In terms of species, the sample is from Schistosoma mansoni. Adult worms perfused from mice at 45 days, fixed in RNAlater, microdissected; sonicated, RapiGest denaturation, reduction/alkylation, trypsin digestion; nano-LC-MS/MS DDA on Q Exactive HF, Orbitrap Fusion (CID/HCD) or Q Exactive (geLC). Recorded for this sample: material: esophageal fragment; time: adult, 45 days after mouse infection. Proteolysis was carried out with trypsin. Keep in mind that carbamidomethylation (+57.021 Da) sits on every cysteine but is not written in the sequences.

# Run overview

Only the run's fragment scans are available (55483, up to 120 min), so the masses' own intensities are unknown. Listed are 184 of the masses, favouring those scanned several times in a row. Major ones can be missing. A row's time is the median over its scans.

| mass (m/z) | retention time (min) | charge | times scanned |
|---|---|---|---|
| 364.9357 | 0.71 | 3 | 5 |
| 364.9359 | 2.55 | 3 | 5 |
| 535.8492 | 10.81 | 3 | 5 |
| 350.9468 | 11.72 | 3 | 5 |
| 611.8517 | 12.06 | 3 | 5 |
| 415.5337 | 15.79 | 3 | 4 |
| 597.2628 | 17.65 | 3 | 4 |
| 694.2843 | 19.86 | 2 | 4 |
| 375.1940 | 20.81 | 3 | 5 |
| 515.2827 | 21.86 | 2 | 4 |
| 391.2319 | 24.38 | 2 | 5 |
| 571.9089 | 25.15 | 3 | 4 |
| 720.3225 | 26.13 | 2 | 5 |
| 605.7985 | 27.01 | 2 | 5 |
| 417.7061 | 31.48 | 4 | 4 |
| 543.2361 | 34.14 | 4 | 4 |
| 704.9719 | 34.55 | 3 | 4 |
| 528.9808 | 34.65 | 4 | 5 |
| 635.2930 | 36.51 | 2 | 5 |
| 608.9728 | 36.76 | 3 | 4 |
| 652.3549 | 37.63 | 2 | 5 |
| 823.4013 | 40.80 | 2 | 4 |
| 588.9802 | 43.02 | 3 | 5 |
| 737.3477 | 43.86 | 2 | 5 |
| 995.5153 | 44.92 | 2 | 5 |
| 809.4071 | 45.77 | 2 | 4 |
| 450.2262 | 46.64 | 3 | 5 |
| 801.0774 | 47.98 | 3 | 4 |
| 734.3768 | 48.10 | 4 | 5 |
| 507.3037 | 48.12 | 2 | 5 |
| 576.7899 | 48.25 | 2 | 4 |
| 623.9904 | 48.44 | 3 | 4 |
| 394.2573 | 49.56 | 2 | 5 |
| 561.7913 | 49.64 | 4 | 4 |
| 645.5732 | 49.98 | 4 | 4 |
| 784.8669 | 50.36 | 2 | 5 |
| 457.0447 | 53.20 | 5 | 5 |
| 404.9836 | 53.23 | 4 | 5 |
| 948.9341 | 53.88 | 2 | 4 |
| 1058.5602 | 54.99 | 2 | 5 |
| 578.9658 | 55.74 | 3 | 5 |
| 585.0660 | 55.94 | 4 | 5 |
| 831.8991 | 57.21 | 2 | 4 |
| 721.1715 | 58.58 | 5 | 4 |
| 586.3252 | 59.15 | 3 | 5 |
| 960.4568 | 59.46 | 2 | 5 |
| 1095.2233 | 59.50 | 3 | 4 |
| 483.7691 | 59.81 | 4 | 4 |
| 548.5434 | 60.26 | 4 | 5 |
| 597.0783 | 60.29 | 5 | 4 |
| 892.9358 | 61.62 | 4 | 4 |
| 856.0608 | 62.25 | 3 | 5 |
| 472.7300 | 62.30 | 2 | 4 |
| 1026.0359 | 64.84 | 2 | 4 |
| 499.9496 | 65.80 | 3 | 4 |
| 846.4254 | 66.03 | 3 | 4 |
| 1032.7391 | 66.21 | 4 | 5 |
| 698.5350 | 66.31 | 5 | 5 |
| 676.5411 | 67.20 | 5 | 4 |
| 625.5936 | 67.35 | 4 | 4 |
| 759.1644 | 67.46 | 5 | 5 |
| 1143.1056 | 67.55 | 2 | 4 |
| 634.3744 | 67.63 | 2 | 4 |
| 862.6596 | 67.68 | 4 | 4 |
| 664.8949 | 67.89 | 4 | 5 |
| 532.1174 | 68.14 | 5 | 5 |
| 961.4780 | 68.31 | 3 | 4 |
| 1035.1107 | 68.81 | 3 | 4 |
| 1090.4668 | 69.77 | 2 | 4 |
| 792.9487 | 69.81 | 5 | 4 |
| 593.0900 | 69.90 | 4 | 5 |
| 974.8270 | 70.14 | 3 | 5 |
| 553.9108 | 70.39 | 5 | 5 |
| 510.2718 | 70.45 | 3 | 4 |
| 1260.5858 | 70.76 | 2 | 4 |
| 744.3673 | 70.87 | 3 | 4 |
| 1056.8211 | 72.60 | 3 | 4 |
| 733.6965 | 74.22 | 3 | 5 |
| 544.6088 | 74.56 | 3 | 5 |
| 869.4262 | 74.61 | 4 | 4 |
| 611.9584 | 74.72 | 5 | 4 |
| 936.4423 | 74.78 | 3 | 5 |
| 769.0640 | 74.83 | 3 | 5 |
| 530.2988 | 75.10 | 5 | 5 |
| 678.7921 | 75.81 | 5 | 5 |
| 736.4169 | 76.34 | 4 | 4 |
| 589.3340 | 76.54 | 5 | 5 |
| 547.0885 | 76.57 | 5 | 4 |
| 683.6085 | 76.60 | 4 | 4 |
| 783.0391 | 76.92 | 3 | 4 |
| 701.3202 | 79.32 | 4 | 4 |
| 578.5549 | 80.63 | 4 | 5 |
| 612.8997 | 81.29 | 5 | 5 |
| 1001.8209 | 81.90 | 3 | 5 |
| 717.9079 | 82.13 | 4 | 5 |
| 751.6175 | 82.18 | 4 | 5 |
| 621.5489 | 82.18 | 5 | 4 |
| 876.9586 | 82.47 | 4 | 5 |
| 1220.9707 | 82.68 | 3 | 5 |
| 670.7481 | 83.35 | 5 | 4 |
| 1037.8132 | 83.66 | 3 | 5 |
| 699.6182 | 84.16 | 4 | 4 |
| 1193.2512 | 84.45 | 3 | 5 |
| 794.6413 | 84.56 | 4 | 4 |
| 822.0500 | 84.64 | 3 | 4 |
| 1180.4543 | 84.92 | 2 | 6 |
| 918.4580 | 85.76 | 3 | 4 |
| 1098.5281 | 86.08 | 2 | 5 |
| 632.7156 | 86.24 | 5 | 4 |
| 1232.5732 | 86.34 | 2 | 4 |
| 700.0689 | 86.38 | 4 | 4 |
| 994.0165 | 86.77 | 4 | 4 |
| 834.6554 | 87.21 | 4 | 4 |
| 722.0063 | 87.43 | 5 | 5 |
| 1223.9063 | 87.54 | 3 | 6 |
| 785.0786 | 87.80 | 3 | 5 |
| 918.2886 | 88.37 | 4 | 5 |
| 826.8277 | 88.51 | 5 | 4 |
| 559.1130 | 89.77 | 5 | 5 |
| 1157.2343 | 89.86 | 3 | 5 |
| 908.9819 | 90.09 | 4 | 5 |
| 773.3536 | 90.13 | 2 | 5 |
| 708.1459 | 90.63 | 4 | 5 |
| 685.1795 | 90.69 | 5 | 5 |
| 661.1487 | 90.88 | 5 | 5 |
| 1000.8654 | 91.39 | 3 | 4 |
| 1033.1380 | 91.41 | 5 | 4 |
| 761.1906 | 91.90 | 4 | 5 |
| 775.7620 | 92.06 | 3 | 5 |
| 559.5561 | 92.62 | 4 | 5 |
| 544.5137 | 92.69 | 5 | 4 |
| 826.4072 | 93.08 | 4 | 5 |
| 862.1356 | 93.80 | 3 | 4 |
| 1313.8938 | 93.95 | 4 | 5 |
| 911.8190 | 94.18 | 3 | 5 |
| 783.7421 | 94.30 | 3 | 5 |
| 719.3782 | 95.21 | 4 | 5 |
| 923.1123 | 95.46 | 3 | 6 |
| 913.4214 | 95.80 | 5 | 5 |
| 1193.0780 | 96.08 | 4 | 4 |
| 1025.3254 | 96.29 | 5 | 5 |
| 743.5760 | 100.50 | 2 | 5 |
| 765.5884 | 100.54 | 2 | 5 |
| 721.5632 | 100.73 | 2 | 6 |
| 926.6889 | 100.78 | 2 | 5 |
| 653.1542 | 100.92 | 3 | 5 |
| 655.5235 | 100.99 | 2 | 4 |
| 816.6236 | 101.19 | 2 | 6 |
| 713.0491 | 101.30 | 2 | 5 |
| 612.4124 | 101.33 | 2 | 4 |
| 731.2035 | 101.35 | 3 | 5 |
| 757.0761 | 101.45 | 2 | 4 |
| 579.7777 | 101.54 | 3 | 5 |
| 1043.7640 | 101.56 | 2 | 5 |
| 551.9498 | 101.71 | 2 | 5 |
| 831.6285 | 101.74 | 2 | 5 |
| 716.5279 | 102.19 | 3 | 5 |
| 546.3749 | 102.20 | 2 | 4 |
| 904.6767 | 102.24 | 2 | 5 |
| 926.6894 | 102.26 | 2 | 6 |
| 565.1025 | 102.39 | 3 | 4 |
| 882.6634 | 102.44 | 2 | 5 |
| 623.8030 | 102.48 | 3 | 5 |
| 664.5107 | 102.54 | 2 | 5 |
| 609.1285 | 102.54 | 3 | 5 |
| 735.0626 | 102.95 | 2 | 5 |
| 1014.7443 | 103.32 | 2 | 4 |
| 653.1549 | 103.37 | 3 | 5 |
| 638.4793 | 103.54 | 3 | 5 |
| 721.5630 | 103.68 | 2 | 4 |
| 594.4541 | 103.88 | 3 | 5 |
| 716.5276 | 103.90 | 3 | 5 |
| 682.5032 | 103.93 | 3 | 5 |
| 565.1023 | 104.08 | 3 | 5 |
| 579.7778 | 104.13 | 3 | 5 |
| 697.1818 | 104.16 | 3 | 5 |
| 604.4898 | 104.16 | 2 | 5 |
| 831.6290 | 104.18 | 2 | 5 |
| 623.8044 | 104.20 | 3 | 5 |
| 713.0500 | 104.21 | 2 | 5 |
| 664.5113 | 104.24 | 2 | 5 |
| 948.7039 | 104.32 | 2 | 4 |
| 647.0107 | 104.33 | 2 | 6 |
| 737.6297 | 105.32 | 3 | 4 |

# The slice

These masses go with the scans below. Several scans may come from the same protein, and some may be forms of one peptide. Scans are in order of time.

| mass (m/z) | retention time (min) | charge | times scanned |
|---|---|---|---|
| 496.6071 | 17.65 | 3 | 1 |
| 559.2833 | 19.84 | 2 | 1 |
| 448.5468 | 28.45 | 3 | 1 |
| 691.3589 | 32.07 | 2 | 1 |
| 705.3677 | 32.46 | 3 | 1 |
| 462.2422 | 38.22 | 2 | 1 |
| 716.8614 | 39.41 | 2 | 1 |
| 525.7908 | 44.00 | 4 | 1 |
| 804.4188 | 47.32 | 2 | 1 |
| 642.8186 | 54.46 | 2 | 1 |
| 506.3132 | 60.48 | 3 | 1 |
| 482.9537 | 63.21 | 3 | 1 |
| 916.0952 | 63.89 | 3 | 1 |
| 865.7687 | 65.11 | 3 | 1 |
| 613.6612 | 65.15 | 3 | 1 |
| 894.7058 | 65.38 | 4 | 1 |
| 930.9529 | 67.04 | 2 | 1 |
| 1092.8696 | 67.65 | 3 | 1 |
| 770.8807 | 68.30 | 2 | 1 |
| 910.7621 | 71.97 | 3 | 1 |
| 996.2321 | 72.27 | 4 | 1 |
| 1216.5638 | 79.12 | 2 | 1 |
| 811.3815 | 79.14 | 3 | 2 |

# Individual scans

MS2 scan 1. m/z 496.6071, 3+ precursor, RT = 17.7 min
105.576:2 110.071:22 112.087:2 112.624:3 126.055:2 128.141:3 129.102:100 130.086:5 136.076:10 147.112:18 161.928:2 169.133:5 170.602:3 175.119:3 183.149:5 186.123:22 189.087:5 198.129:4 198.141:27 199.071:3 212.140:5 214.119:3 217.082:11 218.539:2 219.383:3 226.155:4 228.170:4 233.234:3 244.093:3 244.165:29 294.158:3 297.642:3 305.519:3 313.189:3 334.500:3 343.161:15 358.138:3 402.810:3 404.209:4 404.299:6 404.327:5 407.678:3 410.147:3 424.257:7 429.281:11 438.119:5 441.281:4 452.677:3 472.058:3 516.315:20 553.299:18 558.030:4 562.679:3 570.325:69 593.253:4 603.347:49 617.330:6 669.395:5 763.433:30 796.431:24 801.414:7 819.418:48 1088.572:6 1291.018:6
Ion assignments:
* 147.11 = y1
* 244.17 = y2
* 429.28 = y4
* 516.32 = y5
* 603.35 = y6
* 819.42 = y8
* 228.17 = b2
* 441.28 = b4
* 570.33 = b5
* 669.40 = b6
* 129.10 = y1-H2O
* 130.09 = y1-NH3
* 226.16 = y2-H2O
* 801.41 = y8-H2O
* 424.26 = b4-NH3
* 212.14 = b4-H2O++
* 553.30 = b5-NH3
* 186.12 = int. GK
* 189.09 = int. SE-CO
* 199.07 = int. SE-H2O
* 214.12 = int. VN
* 217.08 = int. SE
* 244.09 = int. NE
* 313.19 = int. VVN
* 343.16 = int. VNE
Best hit: KVVNEVSESSGKPK (firm, 99%)

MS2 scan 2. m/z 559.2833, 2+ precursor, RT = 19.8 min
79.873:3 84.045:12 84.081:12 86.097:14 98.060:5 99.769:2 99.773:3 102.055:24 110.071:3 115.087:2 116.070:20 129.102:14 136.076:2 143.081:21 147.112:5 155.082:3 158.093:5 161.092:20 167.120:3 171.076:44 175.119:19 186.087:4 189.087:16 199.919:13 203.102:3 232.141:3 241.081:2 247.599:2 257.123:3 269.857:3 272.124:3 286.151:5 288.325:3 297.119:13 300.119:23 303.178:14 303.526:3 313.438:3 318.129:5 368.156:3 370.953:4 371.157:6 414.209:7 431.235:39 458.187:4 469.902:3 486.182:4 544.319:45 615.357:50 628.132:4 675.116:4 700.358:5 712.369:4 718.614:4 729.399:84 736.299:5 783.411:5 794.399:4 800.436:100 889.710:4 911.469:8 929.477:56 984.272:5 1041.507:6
Ion assignments:
* 175.12 = y1
* 303.18 = y2
* 431.24 = y3
* 544.32 = y4
* 615.36 = y5
* 729.40 = y6
* 800.44 = y7
* 929.48 = y8
* 189.09 = b2
* 318.13 = b3
* 158.09 = y1-NH3
* 286.15 = y2-NH3
* 414.21 = y3-NH3
* 712.37 = y6-NH3
* 783.41 = y7-NH3
* 911.47 = y8-H2O
* 171.08 = b2-H2O
* 300.12 = b3-H2O
* 371.16 = b4-H2O
* 486.18 = b5-NH3
* 161.09 = a2
* 186.09 = int. AN
* 257.12 = int. QQ
* 84.05 = Imm-E-H2O
* 86.10 = Imm-L/I
* 102.06 = Imm-E
Best hit: STEANAIQQR (firm, 99%)

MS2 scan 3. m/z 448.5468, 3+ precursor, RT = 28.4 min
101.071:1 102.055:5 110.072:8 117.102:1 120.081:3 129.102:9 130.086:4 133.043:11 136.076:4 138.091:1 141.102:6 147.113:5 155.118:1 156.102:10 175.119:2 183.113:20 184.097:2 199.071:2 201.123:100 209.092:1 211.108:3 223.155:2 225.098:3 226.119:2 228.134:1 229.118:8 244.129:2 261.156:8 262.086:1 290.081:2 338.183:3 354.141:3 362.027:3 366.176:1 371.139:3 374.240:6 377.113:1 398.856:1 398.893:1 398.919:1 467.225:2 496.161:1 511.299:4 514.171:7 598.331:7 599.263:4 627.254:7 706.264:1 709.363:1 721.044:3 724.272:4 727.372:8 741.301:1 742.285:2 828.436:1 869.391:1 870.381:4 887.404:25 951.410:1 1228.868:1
Ion assignments:
* 147.11 = y1
* 261.16 = y2
* 374.24 = y3
* 511.30 = y4
* 598.33 = y5
* 727.37 = y6
* 887.40 = y7
* 229.12 = b2
* 599.26 = b10++
* 129.10 = y1-H2O
* 130.09 = y1-NH3
* 244.13 = y2-NH3
* 709.36 = y6-H2O
* 869.39 = y7-H2O
* 870.38 = y7-NH3
* 211.11 = b2-H2O
* 201.12 = a2
* 225.10 = int. SH
* 228.13 = int. IN
* 262.09 = int. CE-CO
* 290.08 = int. CE
* 338.18 = int. SHI
* 354.14 = int. ESH
* 377.11 = int. CES
* 467.23 = int. ESHI
* 514.17 = int. CESH
* 102.06 = Imm-E
* 110.07 = Imm-H
* 133.04 = Imm-C(cam)
Best hit: DIEVCESHINK (firm, 99%)

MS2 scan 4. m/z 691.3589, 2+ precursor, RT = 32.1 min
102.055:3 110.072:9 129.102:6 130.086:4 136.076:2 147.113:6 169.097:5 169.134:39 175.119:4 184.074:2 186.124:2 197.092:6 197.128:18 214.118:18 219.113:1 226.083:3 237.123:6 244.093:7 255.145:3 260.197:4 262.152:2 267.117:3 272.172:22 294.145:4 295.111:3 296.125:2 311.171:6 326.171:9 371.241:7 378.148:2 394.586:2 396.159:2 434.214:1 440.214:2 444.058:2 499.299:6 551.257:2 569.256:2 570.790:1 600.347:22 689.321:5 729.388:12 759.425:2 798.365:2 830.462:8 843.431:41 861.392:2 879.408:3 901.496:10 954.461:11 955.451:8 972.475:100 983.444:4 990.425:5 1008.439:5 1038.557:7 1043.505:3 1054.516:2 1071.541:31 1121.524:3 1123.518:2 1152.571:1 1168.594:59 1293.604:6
Ion assignments:
* 175.12 = y1
* 272.17 = y2
* 371.24 = y3
* 499.30 = y4
* 600.35 = y5
* 729.39 = y6
* 843.43 = y7
* 972.48 = y8
* 1071.54 = y9
* 1168.59 = y10
* 214.12 = b2
* 311.17 = b3
* 255.15 = y2-NH3
* 954.46 = y8-H2O
* 955.45 = y8-NH3
* 1054.52 = y9-NH3
* 197.09 = b2-NH3
* 294.15 = b3-NH3
* 186.12 = a2
* 169.13 = int. PV-CO
* 197.13 = int. PV
* 226.08 = int. EN-H2O
* 244.09 = int. EN
* 326.17 = int. PVE
* 440.21 = int. NPVE
* 569.26 = int. PVENE
* 102.06 = Imm-E
Best hit: VNPVENETQVPR (firm, 99%)

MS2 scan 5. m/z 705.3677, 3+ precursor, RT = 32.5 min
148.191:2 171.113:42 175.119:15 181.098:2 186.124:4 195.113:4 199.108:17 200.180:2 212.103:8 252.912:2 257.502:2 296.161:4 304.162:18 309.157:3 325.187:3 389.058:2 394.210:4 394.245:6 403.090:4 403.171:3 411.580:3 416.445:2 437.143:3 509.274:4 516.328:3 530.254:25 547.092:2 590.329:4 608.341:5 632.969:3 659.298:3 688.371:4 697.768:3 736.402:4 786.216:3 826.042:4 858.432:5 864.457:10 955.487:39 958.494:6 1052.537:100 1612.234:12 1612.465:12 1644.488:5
Ion assignments:
* 175.12 = y1
* 304.16 = y2
* 530.25 = y4
* 659.30 = y5
* 858.43 = y7
* 955.49 = y8
* 1052.54 = y9
* 958.49 = y17++
* 199.11 = b2
* 296.16 = b3
* 181.10 = b2-H2O
* 171.11 = a2
* 195.11 = int. PP
* 212.10 = int. PN
* 309.16 = int. PPN
* 325.19 = int. PNL
* 394.21 = int. QPPA
* 394.25 = int. PPAK
* 509.27 = int. PPNLS
* 608.34 = int. PPNLSV
Best hit: TPPPNLSVQQPPAKEPEER (firm, 99%)

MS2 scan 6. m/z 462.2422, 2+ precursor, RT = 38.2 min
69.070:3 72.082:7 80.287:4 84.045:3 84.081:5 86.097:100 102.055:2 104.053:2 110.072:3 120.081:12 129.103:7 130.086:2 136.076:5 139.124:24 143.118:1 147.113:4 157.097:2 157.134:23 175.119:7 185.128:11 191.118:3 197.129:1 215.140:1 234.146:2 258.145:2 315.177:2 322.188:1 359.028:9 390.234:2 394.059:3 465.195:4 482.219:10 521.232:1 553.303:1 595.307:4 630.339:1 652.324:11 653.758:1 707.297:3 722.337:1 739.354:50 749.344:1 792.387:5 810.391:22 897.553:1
Ion assignments:
* 175.12 = y1
* 322.19 = y2
* 482.22 = y3
* 595.31 = y4
* 652.32 = y5
* 739.35 = y6
* 810.39 = y7
* 185.13 = b2
* 465.20 = y3-NH3
* 722.34 = y6-NH3
* 792.39 = y7-H2O
* 157.13 = a2
* 258.15 = int. SGI
* 86.10 = Imm-L/I
* 120.08 = Imm-F
Best hit: IASGICFR (firm, 99%)

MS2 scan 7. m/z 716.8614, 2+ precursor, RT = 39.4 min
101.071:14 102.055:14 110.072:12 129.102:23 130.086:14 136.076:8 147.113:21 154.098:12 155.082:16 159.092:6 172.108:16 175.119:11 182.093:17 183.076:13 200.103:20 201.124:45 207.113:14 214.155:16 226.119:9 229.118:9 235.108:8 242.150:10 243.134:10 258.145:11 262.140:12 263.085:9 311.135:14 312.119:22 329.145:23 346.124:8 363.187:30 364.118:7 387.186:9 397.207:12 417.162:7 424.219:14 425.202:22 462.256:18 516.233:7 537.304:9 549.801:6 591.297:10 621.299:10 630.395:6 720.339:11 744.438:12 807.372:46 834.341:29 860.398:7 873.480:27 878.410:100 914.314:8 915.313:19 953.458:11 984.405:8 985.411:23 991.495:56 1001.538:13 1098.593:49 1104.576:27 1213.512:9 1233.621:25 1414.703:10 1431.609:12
Ion assignments:
* 147.11 = y1
* 262.14 = y2
* 363.19 = y3
* 462.26 = y4
* 591.30 = y5
* 720.34 = y6
* 807.37 = y7
* 878.41 = y8
* 991.50 = y9
* 1104.58 = y10
* 1233.62 = y11
* 200.10 = b2
* 329.15 = b3
* 129.10 = y1-H2O
* 130.09 = y1-NH3
* 860.40 = y8-H2O
* 182.09 = b2-H2O
* 183.08 = b2-NH3
* 311.14 = b3-H2O
* 312.12 = b3-NH3
* 424.22 = b4-H2O
* 425.20 = b4-NH3
* 537.30 = b5-H2O
* 953.46 = b9-H2O
* 101.07 = a1
* 172.11 = a2
* 201.12 = int. VT
* 229.12 = int. EV
* 243.13 = int. EL
* 346.12 = int. SEE
* 417.16 = int. ASEE
* 102.06 = Imm-E
Best hit: QAELLASEEVTDK (firm, 99%)

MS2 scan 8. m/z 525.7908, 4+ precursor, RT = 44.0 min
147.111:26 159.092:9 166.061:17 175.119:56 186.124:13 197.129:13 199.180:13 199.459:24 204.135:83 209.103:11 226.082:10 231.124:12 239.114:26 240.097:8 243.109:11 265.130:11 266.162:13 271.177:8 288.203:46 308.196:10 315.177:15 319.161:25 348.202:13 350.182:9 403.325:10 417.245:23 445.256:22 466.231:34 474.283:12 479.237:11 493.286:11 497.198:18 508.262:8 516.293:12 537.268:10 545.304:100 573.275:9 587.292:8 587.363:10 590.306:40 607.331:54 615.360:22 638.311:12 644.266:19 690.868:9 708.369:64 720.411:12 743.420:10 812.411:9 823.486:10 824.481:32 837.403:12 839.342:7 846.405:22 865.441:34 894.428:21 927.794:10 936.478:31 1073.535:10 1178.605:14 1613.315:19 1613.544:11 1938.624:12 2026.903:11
Ion assignments:
* 147.11 = y1
* 204.14 = y2
* 319.16 = y3
* 466.23 = y4
* 537.27 = y5
* 638.31 = y6
* 865.44 = y8
* 936.48 = y9
* 1073.54 = y10
* 690.87 = y13++
* 266.16 = b2
* 493.29 = b4
* 607.33 = b5
* 720.41 = b6
* 186.12 = y2-H2O
* 348.20 = b3-NH3
* 590.31 = b5-NH3
* 308.20 = int. IPP
* 445.26 = int. PPIH
* 479.24 = int. HVQN
* 516.29 = int. PPIHA
* 615.36 = int. PPIHAV
Best hit: KHVQNIPPIHAVQTAFDGK (firm, 99%)

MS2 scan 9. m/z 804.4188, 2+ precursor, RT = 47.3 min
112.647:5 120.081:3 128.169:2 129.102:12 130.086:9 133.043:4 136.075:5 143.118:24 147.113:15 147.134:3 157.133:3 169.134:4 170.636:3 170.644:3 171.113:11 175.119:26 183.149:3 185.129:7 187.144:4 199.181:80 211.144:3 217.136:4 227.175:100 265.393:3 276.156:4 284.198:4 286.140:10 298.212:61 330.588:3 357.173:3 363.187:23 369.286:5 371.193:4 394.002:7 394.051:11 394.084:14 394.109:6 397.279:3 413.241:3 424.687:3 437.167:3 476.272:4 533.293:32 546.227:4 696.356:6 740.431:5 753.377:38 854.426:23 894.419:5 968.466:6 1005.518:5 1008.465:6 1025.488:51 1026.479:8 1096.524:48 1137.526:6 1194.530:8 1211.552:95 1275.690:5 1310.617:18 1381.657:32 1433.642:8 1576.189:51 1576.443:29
Ion assignments:
* 147.11 = y1
* 276.16 = y2
* 363.19 = y3
* 476.27 = y4
* 533.29 = y5
* 696.36 = y6
* 753.38 = y7
* 854.43 = y8
* 968.47 = y9
* 1025.49 = y10
* 1096.52 = y11
* 1211.55 = y12
* 1310.62 = y13
* 1381.66 = y14
* 227.18 = b2
* 298.21 = b3
* 397.28 = b4
* 129.10 = y1-H2O
* 130.09 = y1-NH3
* 1008.47 = y10-NH3
* 1194.53 = y12-NH3
* 199.18 = a2
* 369.29 = a4
* 143.12 = int. AV-CO
* 157.13 = int. LA-CO
* 171.11 = int. AV
* 185.13 = int. LA
* 284.20 = int. LAV
* 286.14 = int. AVD
* 136.08 = Imm-Y
Best hit: LLAVDAGNTGYGISEK (firm, 99%)

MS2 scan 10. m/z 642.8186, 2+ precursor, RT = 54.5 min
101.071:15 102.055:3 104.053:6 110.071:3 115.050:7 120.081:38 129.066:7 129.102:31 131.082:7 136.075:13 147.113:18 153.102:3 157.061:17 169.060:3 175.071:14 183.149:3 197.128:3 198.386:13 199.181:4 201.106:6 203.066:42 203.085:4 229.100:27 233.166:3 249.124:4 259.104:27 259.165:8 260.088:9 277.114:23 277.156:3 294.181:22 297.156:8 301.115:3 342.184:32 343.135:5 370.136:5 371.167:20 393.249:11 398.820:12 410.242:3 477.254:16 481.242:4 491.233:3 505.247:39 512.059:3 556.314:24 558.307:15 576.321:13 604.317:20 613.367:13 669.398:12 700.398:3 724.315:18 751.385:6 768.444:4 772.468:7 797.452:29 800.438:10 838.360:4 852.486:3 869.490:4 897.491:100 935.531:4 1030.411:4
Ion assignments:
* 147.11 = y1
* 294.18 = y2
* 393.25 = y3
* 556.31 = y4
* 669.40 = y5
* 800.44 = y6
* 897.49 = y7
* 203.07 = b2
* 260.09 = b3
* 129.10 = y1-H2O
* 277.16 = y2-NH3
* 370.14 = b4-H2O
* 175.07 = a2
* 301.12 = int. DGQ
* 342.18 = int. PMI
* 505.25 = int. PMIY
* 604.32 = int. PMIYV
* 751.39 = int. PMIYVF
* 101.07 = Imm-Q
* 104.05 = Imm-M
* 120.08 = Imm-F
* 136.08 = Imm-Y
Best hit: SDGQPMIYVFK (firm, 99%)
Another precursor seems to contribute: KQGMLPLTFANPSDYDK (3+, m/z 642.32): b5 558.31, y6 724.32, b7 768.44, y7 838.36, b8 869.49

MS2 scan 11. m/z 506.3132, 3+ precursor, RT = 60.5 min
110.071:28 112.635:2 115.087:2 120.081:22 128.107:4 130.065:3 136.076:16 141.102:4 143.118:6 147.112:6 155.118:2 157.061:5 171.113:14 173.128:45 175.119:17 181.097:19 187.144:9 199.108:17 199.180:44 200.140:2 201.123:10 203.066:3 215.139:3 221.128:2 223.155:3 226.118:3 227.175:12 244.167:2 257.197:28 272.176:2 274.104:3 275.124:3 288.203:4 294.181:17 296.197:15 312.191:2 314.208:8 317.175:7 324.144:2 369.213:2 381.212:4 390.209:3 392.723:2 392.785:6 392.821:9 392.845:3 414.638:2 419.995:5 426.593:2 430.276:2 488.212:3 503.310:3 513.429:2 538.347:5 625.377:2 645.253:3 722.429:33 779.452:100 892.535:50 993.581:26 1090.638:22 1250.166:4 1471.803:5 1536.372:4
Ion assignments:
* 175.12 = y1
* 288.20 = y2
* 538.35 = y4
* 625.38 = y5
* 722.43 = y6
* 779.45 = y7
* 993.58 = y9
* 1090.64 = y10
* 227.18 = b2
* 314.21 = b3
* 296.20 = b3-H2O
* 199.18 = a2
* 143.12 = int. IG-CO
* 171.11 = int. IG
* 173.13 = int. LS-CO
* 181.10 = int. PT-H2O
* 187.14 = int. TI-CO
* 199.11 = int. PT
* 201.12 = int. LS
* 215.14 = int. TI
* 294.18 = int. LPT-H2O
* 312.19 = int. LPT
* 369.21 = int. PTIG
* 110.07 = Imm-H
Best hit: LLSLPTIGPSHLLR (firm, 99%)

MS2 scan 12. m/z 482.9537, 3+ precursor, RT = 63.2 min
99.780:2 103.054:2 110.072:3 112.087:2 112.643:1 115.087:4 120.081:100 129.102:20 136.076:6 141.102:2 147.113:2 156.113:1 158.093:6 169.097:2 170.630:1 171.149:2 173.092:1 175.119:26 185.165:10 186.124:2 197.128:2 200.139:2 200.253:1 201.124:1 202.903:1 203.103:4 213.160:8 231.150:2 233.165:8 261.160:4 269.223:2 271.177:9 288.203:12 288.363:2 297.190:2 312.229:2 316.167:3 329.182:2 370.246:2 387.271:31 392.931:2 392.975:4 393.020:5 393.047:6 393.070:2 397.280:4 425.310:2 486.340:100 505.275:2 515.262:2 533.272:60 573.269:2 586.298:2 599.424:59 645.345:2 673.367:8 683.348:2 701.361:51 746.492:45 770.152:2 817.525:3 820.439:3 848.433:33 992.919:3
Ion assignments:
* 175.12 = y1
* 288.20 = y2
* 387.27 = y3
* 486.34 = y4
* 599.42 = y5
* 746.49 = y6
* 817.53 = y7
* 200.14 = b2
* 329.18 = b3
* 533.27 = b5
* 701.36 = b7
* 848.43 = b8
* 158.09 = y1-NH3
* 271.18 = y2-NH3
* 370.25 = y3-NH3
* 515.26 = b5-H2O
* 683.35 = b7-H2O
* 505.28 = a5
* 673.37 = a7
* 820.44 = a8
* 141.10 = int. PA-CO
* 169.10 = int. PA
* 185.17 = int. IV-CO
* 213.16 = int. IV
* 233.17 = int. FI-CO
* 261.16 = int. FI
* 312.23 = int. IVV
* 316.17 = int. FPA
* 425.31 = int. IVVL
* 112.09 = Imm-R-NH3
* 120.08 = Imm-F
Best hit: KAEGFPAFIVVLR (firm, 99%)

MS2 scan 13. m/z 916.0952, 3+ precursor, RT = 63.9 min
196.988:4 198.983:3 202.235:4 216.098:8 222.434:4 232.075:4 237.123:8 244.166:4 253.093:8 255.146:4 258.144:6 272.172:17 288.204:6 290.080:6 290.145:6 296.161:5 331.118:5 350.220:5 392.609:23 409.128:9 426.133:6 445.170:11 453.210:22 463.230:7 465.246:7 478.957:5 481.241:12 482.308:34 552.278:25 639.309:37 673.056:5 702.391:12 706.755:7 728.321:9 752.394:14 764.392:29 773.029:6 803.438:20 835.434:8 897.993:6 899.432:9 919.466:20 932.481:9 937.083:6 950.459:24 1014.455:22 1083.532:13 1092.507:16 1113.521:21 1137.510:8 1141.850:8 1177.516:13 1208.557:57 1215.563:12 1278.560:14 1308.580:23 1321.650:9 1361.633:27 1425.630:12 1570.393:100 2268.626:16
Ion assignments:
* 290.15 = y2
* 453.21 = y3
* 552.28 = y4
* 639.31 = y5
* 752.39 = y6
* 899.43 = y7
* 1014.46 = y8
* 1177.52 = y9
* 1278.56 = y10
* 1425.63 = y11
* 481.24 = b5
* 764.39 = b8
* 1208.56 = b12
* 1321.65 = b13
* 835.43 = y7-CH4SO
* 950.46 = y8-CH4SO
* 1113.52 = y9-CH4SO
* 1361.63 = y11-CH4SO
* 463.23 = b5-H2O
* 296.16 = int. PPT
* 426.13 = int. YDM(+15.99)
* 445.17 = int. TNND
Best hit: APPTNPSVTNNDIFTYDM(+15.99)LSVYDR (firm, 99%)

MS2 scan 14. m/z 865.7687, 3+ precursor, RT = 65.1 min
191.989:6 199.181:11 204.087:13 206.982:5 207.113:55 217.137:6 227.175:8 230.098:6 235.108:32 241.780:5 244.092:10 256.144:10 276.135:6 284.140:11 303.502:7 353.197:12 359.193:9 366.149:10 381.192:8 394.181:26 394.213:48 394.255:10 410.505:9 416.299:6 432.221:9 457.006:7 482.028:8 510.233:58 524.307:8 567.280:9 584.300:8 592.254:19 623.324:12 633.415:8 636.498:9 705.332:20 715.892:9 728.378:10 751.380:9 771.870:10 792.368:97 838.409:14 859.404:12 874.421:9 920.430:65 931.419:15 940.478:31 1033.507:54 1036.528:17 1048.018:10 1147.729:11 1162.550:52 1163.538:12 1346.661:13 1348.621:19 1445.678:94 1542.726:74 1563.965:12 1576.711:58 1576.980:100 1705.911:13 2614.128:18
Ion assignments:
* 432.22 = y3
* 592.25 = y4
* 705.33 = y5
* 792.37 = y6
* 920.43 = y7
* 1033.51 = y8
* 1162.55 = y9
* 1348.62 = y10
* 1445.68 = y11
* 1542.73 = y12
* 771.87 = y12++
* 227.18 = b2
* 940.48 = b9
* 1036.53 = b10-NH3
* 199.18 = a2
* 244.09 = int. NE
* 256.14 = int. PW-CO
* 284.14 = int. PW
* 381.19 = int. PPW
* 510.23 = int. PPWE
* 751.38 = int. PPWELQ
Best hit: LIANEGVDQIPPWELQSLCQER (firm, 99%)

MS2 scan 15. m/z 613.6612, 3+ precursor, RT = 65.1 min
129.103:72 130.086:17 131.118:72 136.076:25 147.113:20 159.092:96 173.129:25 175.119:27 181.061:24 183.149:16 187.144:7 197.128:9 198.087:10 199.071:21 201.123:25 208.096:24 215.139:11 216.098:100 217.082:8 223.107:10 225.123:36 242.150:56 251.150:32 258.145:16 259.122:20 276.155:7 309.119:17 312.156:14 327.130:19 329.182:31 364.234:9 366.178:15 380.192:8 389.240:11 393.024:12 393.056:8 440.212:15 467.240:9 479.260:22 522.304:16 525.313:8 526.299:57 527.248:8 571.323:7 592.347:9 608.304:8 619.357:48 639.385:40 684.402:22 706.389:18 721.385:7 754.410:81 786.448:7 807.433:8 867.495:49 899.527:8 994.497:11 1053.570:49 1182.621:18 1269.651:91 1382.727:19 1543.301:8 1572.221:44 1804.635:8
Ion assignments:
* 147.11 = y1
* 276.16 = y2
* 389.24 = y3
* 526.30 = y4
* 639.39 = y5
* 754.41 = y6
* 867.50 = y7
* 1053.57 = y8
* 1182.62 = y9
* 1269.65 = y10
* 1382.73 = y11
* 242.15 = b2
* 329.18 = b3
* 129.10 = y1-H2O
* 130.09 = y1-NH3
* 258.15 = y2-H2O
* 225.12 = b2-NH3
* 312.16 = b3-NH3
* 440.21 = b4-NH3
* 173.13 = int. LS-CO
* 198.09 = int. QS-H2O
* 199.07 = int. SE-H2O
* 201.12 = int. LS
* 216.10 = int. QS
* 217.08 = int. SE
* 251.15 = int. LH
* 364.23 = int. LHL
* 366.18 = int. DLH
* 380.19 = int. HLE
* 479.26 = int. LDLH
* 159.09 = Imm-W
Best hit: LQSQLSEWLDLHLEK (firm, 99%)

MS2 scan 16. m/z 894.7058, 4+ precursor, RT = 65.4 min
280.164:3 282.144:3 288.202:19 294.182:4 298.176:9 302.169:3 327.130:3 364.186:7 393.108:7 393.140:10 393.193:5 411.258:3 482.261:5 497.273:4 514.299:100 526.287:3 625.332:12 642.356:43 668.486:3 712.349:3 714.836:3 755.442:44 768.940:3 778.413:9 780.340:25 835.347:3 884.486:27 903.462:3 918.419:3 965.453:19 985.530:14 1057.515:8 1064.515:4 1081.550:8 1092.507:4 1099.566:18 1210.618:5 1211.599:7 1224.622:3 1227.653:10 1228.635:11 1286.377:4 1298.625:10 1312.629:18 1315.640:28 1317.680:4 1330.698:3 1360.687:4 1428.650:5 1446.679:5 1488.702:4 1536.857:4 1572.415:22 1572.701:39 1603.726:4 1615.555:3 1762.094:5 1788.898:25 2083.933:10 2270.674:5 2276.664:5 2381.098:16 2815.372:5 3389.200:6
Ion assignments:
* 288.20 = y2
* 514.30 = y4
* 642.36 = y5
* 755.44 = y6
* 884.49 = y7
* 985.53 = y8
* 1099.57 = y9
* 1228.64 = y10
* 1315.64 = y11
* 1446.68 = y12
* 1227.65 = b11
* 1536.86 = b14
* 768.94 = b14++
* 497.27 = y4-NH3
* 625.33 = y5-NH3
* 1081.55 = y9-H2O
* 1211.60 = y10-NH3
* 1298.63 = y11-NH3
* 714.84 = y12-H2O++
* 1210.62 = b11-NH3
* 280.16 = int. VTP-H2O
* 298.18 = int. VTP
* 411.26 = int. TPVL
* 526.29 = int. PVLTD
Best hit: GLKNEELDKVTPVLTDSAAFMSENTEIQPEIR at M+1 (good, 90%)

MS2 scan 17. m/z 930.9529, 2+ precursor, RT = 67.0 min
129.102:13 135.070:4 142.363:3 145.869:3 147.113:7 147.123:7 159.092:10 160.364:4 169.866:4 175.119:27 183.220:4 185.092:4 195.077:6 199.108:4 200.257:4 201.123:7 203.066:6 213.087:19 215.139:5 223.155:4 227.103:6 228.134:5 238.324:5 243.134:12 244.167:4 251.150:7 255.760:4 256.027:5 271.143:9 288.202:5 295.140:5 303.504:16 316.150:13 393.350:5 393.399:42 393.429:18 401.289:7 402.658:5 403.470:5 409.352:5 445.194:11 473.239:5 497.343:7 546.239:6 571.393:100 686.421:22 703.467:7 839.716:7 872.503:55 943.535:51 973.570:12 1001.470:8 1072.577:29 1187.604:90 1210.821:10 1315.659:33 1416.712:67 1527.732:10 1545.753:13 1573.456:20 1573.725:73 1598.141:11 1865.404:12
Ion assignments:
* 175.12 = y1
* 288.20 = y2
* 401.29 = y3
* 571.39 = y5
* 686.42 = y6
* 872.50 = y7
* 943.54 = y8
* 1072.58 = y9
* 1187.60 = y10
* 1315.66 = y11
* 1416.71 = y12
* 1545.75 = y13
* 203.07 = b2
* 316.15 = b3
* 445.19 = b4
* 546.24 = b5
* 497.34 = y4-NH3
* 1527.73 = y13-H2O
* 215.14 = int. IE-CO
* 243.13 = int. IE
* 159.09 = Imm-W
Best hit: SDIETQDEAWDGLLIR (firm, 99%)

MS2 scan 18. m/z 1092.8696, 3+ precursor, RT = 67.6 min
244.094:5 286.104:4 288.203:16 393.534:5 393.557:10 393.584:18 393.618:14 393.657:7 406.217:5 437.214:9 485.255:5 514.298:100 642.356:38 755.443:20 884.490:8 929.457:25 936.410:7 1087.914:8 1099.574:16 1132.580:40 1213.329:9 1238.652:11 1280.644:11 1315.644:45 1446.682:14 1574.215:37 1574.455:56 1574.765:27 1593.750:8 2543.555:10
Ion assignments:
* 288.20 = y2
* 514.30 = y4
* 642.36 = y5
* 755.44 = y6
* 884.49 = y7
* 1099.57 = y9
* 1315.64 = y11
* 1446.68 = y12
* 1593.75 = y13
* 244.09 = b2
* 929.46 = b8
* 1238.65 = b11
Best hit: NEELDKVTPVLTDSAAFMSENTEIQPEIR (good, 90%)

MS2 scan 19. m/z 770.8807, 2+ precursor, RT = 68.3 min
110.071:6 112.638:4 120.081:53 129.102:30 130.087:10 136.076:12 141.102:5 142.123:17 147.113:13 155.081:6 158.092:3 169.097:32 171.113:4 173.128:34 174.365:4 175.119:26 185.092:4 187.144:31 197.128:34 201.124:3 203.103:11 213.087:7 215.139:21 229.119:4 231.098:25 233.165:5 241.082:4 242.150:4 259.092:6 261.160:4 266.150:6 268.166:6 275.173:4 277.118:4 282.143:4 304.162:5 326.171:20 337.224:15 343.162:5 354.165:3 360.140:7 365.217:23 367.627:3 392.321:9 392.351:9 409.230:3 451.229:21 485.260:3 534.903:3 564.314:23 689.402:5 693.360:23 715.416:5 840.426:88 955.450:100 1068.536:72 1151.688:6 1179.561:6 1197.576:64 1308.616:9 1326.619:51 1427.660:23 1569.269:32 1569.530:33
Ion assignments:
* 175.12 = y1
* 304.16 = y2
* 451.23 = y3
* 564.31 = y4
* 693.36 = y5
* 840.43 = y6
* 955.45 = y7
* 1068.54 = y8
* 1197.58 = y9
* 1326.62 = y10
* 1427.66 = y11
* 215.14 = b2
* 158.09 = y1-NH3
* 1179.56 = y9-H2O
* 1308.62 = y10-H2O
* 197.13 = b2-H2O
* 326.17 = b3-H2O
* 187.14 = a2
* 201.12 = int. LD-CO
* 203.10 = int. TE-CO
* 213.09 = int. TE-H2O
* 229.12 = int. LD
* 231.10 = int. TE
* 233.17 = int. IF-CO
* 241.08 = int. EE-H2O
* 259.09 = int. EE
* 261.16 = int. IF
* 277.12 = int. FE
* 360.14 = int. TEE
* 120.08 = Imm-F
Best hit: ITEELDFEIFER (firm, 99%)

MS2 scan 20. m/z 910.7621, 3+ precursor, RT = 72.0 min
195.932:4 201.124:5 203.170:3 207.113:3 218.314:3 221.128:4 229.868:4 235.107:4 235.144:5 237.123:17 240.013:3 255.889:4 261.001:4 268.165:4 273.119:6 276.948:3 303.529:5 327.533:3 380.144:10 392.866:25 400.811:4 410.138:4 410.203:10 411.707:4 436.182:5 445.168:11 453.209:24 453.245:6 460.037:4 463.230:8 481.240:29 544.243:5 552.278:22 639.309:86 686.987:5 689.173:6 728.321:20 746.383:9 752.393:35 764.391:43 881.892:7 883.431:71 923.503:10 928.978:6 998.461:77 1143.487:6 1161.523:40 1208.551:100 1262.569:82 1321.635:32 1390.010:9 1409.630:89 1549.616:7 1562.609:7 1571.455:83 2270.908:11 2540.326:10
Compared with scan 13, this peptide measures about 16.00 Da lighter. The peaks in common include scan 13's b5, b8, b12, b13, y3, y4, y5 and y6. Moved by the same mass: scan 13's y7 to 883.43, y8 to 998.46, y9 to 1161.52, y10 to 1262.57, y11 to 1409.63.
Ion assignments:
* 453.21 = y3
* 552.28 = y4
* 639.31 = y5
* 752.39 = y6
* 883.43 = y7
* 998.46 = y8
* 1161.52 = y9
* 1262.57 = y10
* 1409.63 = y11
* 481.24 = b5
* 764.39 = b8
* 1208.55 = b12
* 1321.64 = b13
* 273.12 = y2-NH3
* 436.18 = y3-NH3
* 463.23 = b5-H2O
* 746.38 = b8-H2O
* 453.25 = a5
* 201.12 = int. VT
* 380.14 = int. TYD
* 410.14 = int. YDM
* 410.20 = int. PPTN
* 445.17 = int. TNND
Best hit: APPTNPSVTNNDIFTYDMLSVYDR (firm, 99%)

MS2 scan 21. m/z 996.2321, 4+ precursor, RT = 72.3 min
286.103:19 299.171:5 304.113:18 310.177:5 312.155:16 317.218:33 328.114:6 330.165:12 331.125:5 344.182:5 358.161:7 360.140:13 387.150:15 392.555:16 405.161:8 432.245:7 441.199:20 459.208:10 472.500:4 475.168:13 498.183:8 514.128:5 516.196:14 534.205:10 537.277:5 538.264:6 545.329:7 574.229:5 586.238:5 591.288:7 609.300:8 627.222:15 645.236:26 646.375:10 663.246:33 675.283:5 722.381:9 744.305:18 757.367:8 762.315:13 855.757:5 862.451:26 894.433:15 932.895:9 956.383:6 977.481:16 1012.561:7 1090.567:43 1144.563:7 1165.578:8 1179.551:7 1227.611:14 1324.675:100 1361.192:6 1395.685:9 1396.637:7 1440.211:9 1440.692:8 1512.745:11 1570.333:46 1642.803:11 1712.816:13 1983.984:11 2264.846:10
Ion assignments:
* 317.22 = y3
* 432.25 = y4
* 545.33 = y5
* 646.38 = y6
* 862.45 = y8
* 977.48 = y9
* 1090.57 = y10
* 1227.61 = y11
* 1324.68 = y12
* 1512.75 = y14
* 1712.82 = y16
* 1983.98 = y19
* 1395.69 = y27++
* 304.11 = b3
* 405.16 = b4
* 534.21 = b5
* 663.25 = b6
* 762.32 = b7
* 537.28 = y10-NH3++
* 286.10 = b3-H2O
* 387.15 = b4-H2O
* 516.20 = b5-H2O
* 645.24 = b6-H2O
* 744.31 = b7-H2O
* 312.16 = int. EVT-H2O
* 330.17 = int. EVT
* 331.13 = int. SAGD
* 344.18 = int. TEI
* 358.16 = int. EEV
* 360.14 = int. TEE
* 459.21 = int. TEEV
* 475.17 = int. DTEE
Best hit: TSDTEEVTEISAGDLAEIHSAIAESTPHLDSETIDGLK (firm, 99%)

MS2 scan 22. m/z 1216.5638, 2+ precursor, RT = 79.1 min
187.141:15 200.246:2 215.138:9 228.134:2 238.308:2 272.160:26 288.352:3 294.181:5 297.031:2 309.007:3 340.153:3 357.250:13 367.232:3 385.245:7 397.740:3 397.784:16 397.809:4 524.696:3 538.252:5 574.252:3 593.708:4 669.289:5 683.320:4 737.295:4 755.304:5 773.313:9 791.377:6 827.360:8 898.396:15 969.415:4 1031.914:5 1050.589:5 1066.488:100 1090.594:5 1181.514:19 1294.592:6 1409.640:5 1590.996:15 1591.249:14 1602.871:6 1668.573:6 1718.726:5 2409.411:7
Ion assignments:
* 294.18 = y2
* 538.25 = y4
* 669.29 = y5
* 827.36 = y7
* 898.40 = y8
* 1066.49 = y10
* 1181.51 = y11
* 1294.59 = y12
* 215.14 = b2
* 272.16 = b3
* 385.25 = b4
* 367.23 = b4-H2O
* 187.14 = a2
* 357.25 = a4
* 228.13 = int. NI
Best hit: TLGLVDDFYNIDPAAGTMEDFK (good, 90%)

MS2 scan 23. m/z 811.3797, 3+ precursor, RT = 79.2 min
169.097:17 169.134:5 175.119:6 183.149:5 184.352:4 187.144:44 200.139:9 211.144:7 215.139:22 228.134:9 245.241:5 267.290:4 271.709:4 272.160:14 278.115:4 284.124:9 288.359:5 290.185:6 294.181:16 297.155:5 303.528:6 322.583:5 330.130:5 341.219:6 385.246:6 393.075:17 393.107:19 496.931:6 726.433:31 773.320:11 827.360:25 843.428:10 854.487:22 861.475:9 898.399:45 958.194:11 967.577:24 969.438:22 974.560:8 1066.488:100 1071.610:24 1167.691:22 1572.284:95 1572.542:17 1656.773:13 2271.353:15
The same neutral mass as scan 22, in a different charge state and at about the same time. Shared peaks include scan 22's b2, b3, b4, y2, y7, y8 and y10.
Ion assignments:
* 294.18 = y2
* 827.36 = y7
* 898.40 = y8
* 969.44 = y9
* 1066.49 = y10
* 215.14 = b2
* 272.16 = b3
* 385.25 = b4
* 843.43 = b8-H2O
* 187.14 = a2
* 284.12 = int. DPA
* 297.16 = int. PAAG
* 330.13 = int. VDD
Best hit: TLGLVDDFYNIDPAAGTMEDFK (good, 90%)
Another precursor seems to contribute: LINLSLLQPMPLLR (2+, m/z 811.00): y1 175.12, b3 341.22, y6 726.43, y7 854.49, y8 967.58, y10 1167.69

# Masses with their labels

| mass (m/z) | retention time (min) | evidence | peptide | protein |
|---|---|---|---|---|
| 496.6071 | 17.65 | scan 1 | KVVNEVSESSGKPK | Putative alpha-amylase (A0A3Q0KEK4) |
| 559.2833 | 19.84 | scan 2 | STEANAIQQR | Mitochondrial proton/calcium exchanger protein (A0A5K4F3M2) |
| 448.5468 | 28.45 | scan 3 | DIEVCESHINK | Mitochondrial proton/calcium exchanger protein (A0A5K4F3M2) |
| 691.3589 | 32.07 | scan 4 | VNPVENETQVPR | Mitochondrial proton/calcium exchanger protein (A0A5K4F3M2) |
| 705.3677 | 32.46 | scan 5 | TPPPNLSVQQPPAKEPEER | Mitochondrial proton/calcium exchanger protein (A0A5K4F3M2) |
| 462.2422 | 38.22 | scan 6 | IASGICFR | Mitochondrial proton/calcium exchanger protein (A0A5K4F3M2) |
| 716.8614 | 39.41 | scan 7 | QAELLASEEVTDK | Mitochondrial proton/calcium exchanger protein (A0A5K4F3M2) |
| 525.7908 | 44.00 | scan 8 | KHVQNIPPIHAVQTAFDGK | Mitochondrial proton/calcium exchanger protein (A0A5K4F3M2) |
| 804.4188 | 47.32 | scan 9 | LLAVDAGNTGYGISEK | Putative alpha-amylase (A0A3Q0KEK4) |
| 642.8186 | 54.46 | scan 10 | SDGQPMIYVFK | Putative alpha-amylase (A0A3Q0KEK4) |
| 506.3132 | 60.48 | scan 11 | LLSLPTIGPSHLLR | Mitochondrial proton/calcium exchanger protein (A0A5K4F3M2) |
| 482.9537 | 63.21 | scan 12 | KAEGFPAFIVVLR | Putative alpha-amylase (A0A3Q0KEK4) |
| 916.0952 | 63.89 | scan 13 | APPTNPSVTNNDIFTYDM(+15.99)LSVYDR | Putative alpha-amylase (A0A3Q0KEK4) |
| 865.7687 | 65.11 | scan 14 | LIANEGVDQIPPWELQSLCQER | Mitochondrial proton/calcium exchanger protein (A0A5K4F3M2) |
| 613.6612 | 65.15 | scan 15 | LQSQLSEWLDLHLEK | Mitochondrial proton/calcium exchanger protein (A0A5K4F3M2) |
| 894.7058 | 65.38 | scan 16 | GLKNEELDKVTPVLTDSAAFMSENTEIQPEIR at M+1 | Mitochondrial proton/calcium exchanger protein (A0A5K4F3M2) |
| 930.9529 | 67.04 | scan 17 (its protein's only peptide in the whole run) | SDIETQDEAWDGLLIR | Glutathione synthetase (A0A3Q0KUJ8) (rests on one peptide) |
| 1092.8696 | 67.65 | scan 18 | NEELDKVTPVLTDSAAFMSENTEIQPEIR | Mitochondrial proton/calcium exchanger protein (A0A5K4F3M2) |
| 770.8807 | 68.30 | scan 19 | ITEELDFEIFER | Putative alpha-amylase (A0A3Q0KEK4) |
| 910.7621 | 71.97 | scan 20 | APPTNPSVTNNDIFTYDMLSVYDR | Putative alpha-amylase (A0A3Q0KEK4) |
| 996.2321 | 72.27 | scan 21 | TSDTEEVTEISAGDLAEIHSAIAESTPHLDSETIDGLK | Mitochondrial proton/calcium exchanger protein (A0A5K4F3M2) |
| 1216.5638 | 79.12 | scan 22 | TLGLVDDFYNIDPAAGTMEDFK | Putative alpha-amylase (A0A3Q0KEK4) |
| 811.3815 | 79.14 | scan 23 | TLGLVDDFYNIDPAAGTMEDFK | Putative alpha-amylase (A0A3Q0KEK4) |

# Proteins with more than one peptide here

- Scans 1, 9, 10, 12, 13, 19, 20, 22 and 23: 7 peptides of Putative alpha-amylase (A0A3Q0KEK4). These scans cover residues 157-178, 325-354, 386-409, 558-582 and 628-638 of its 640 residues.
- Scans 2, 3, 4, 5, 6, 7, 8, 11, 14, 15, 16, 18 and 21: 13 peptides of Mitochondrial proton/calcium exchanger protein (A0A5K4F3M2). These scans cover residues 86-97, 101-119, 153-160, 220-229, 309-322, 338-359, 371-385, 489-539, 558-595, 609-621 and 658-668 of its 790 residues.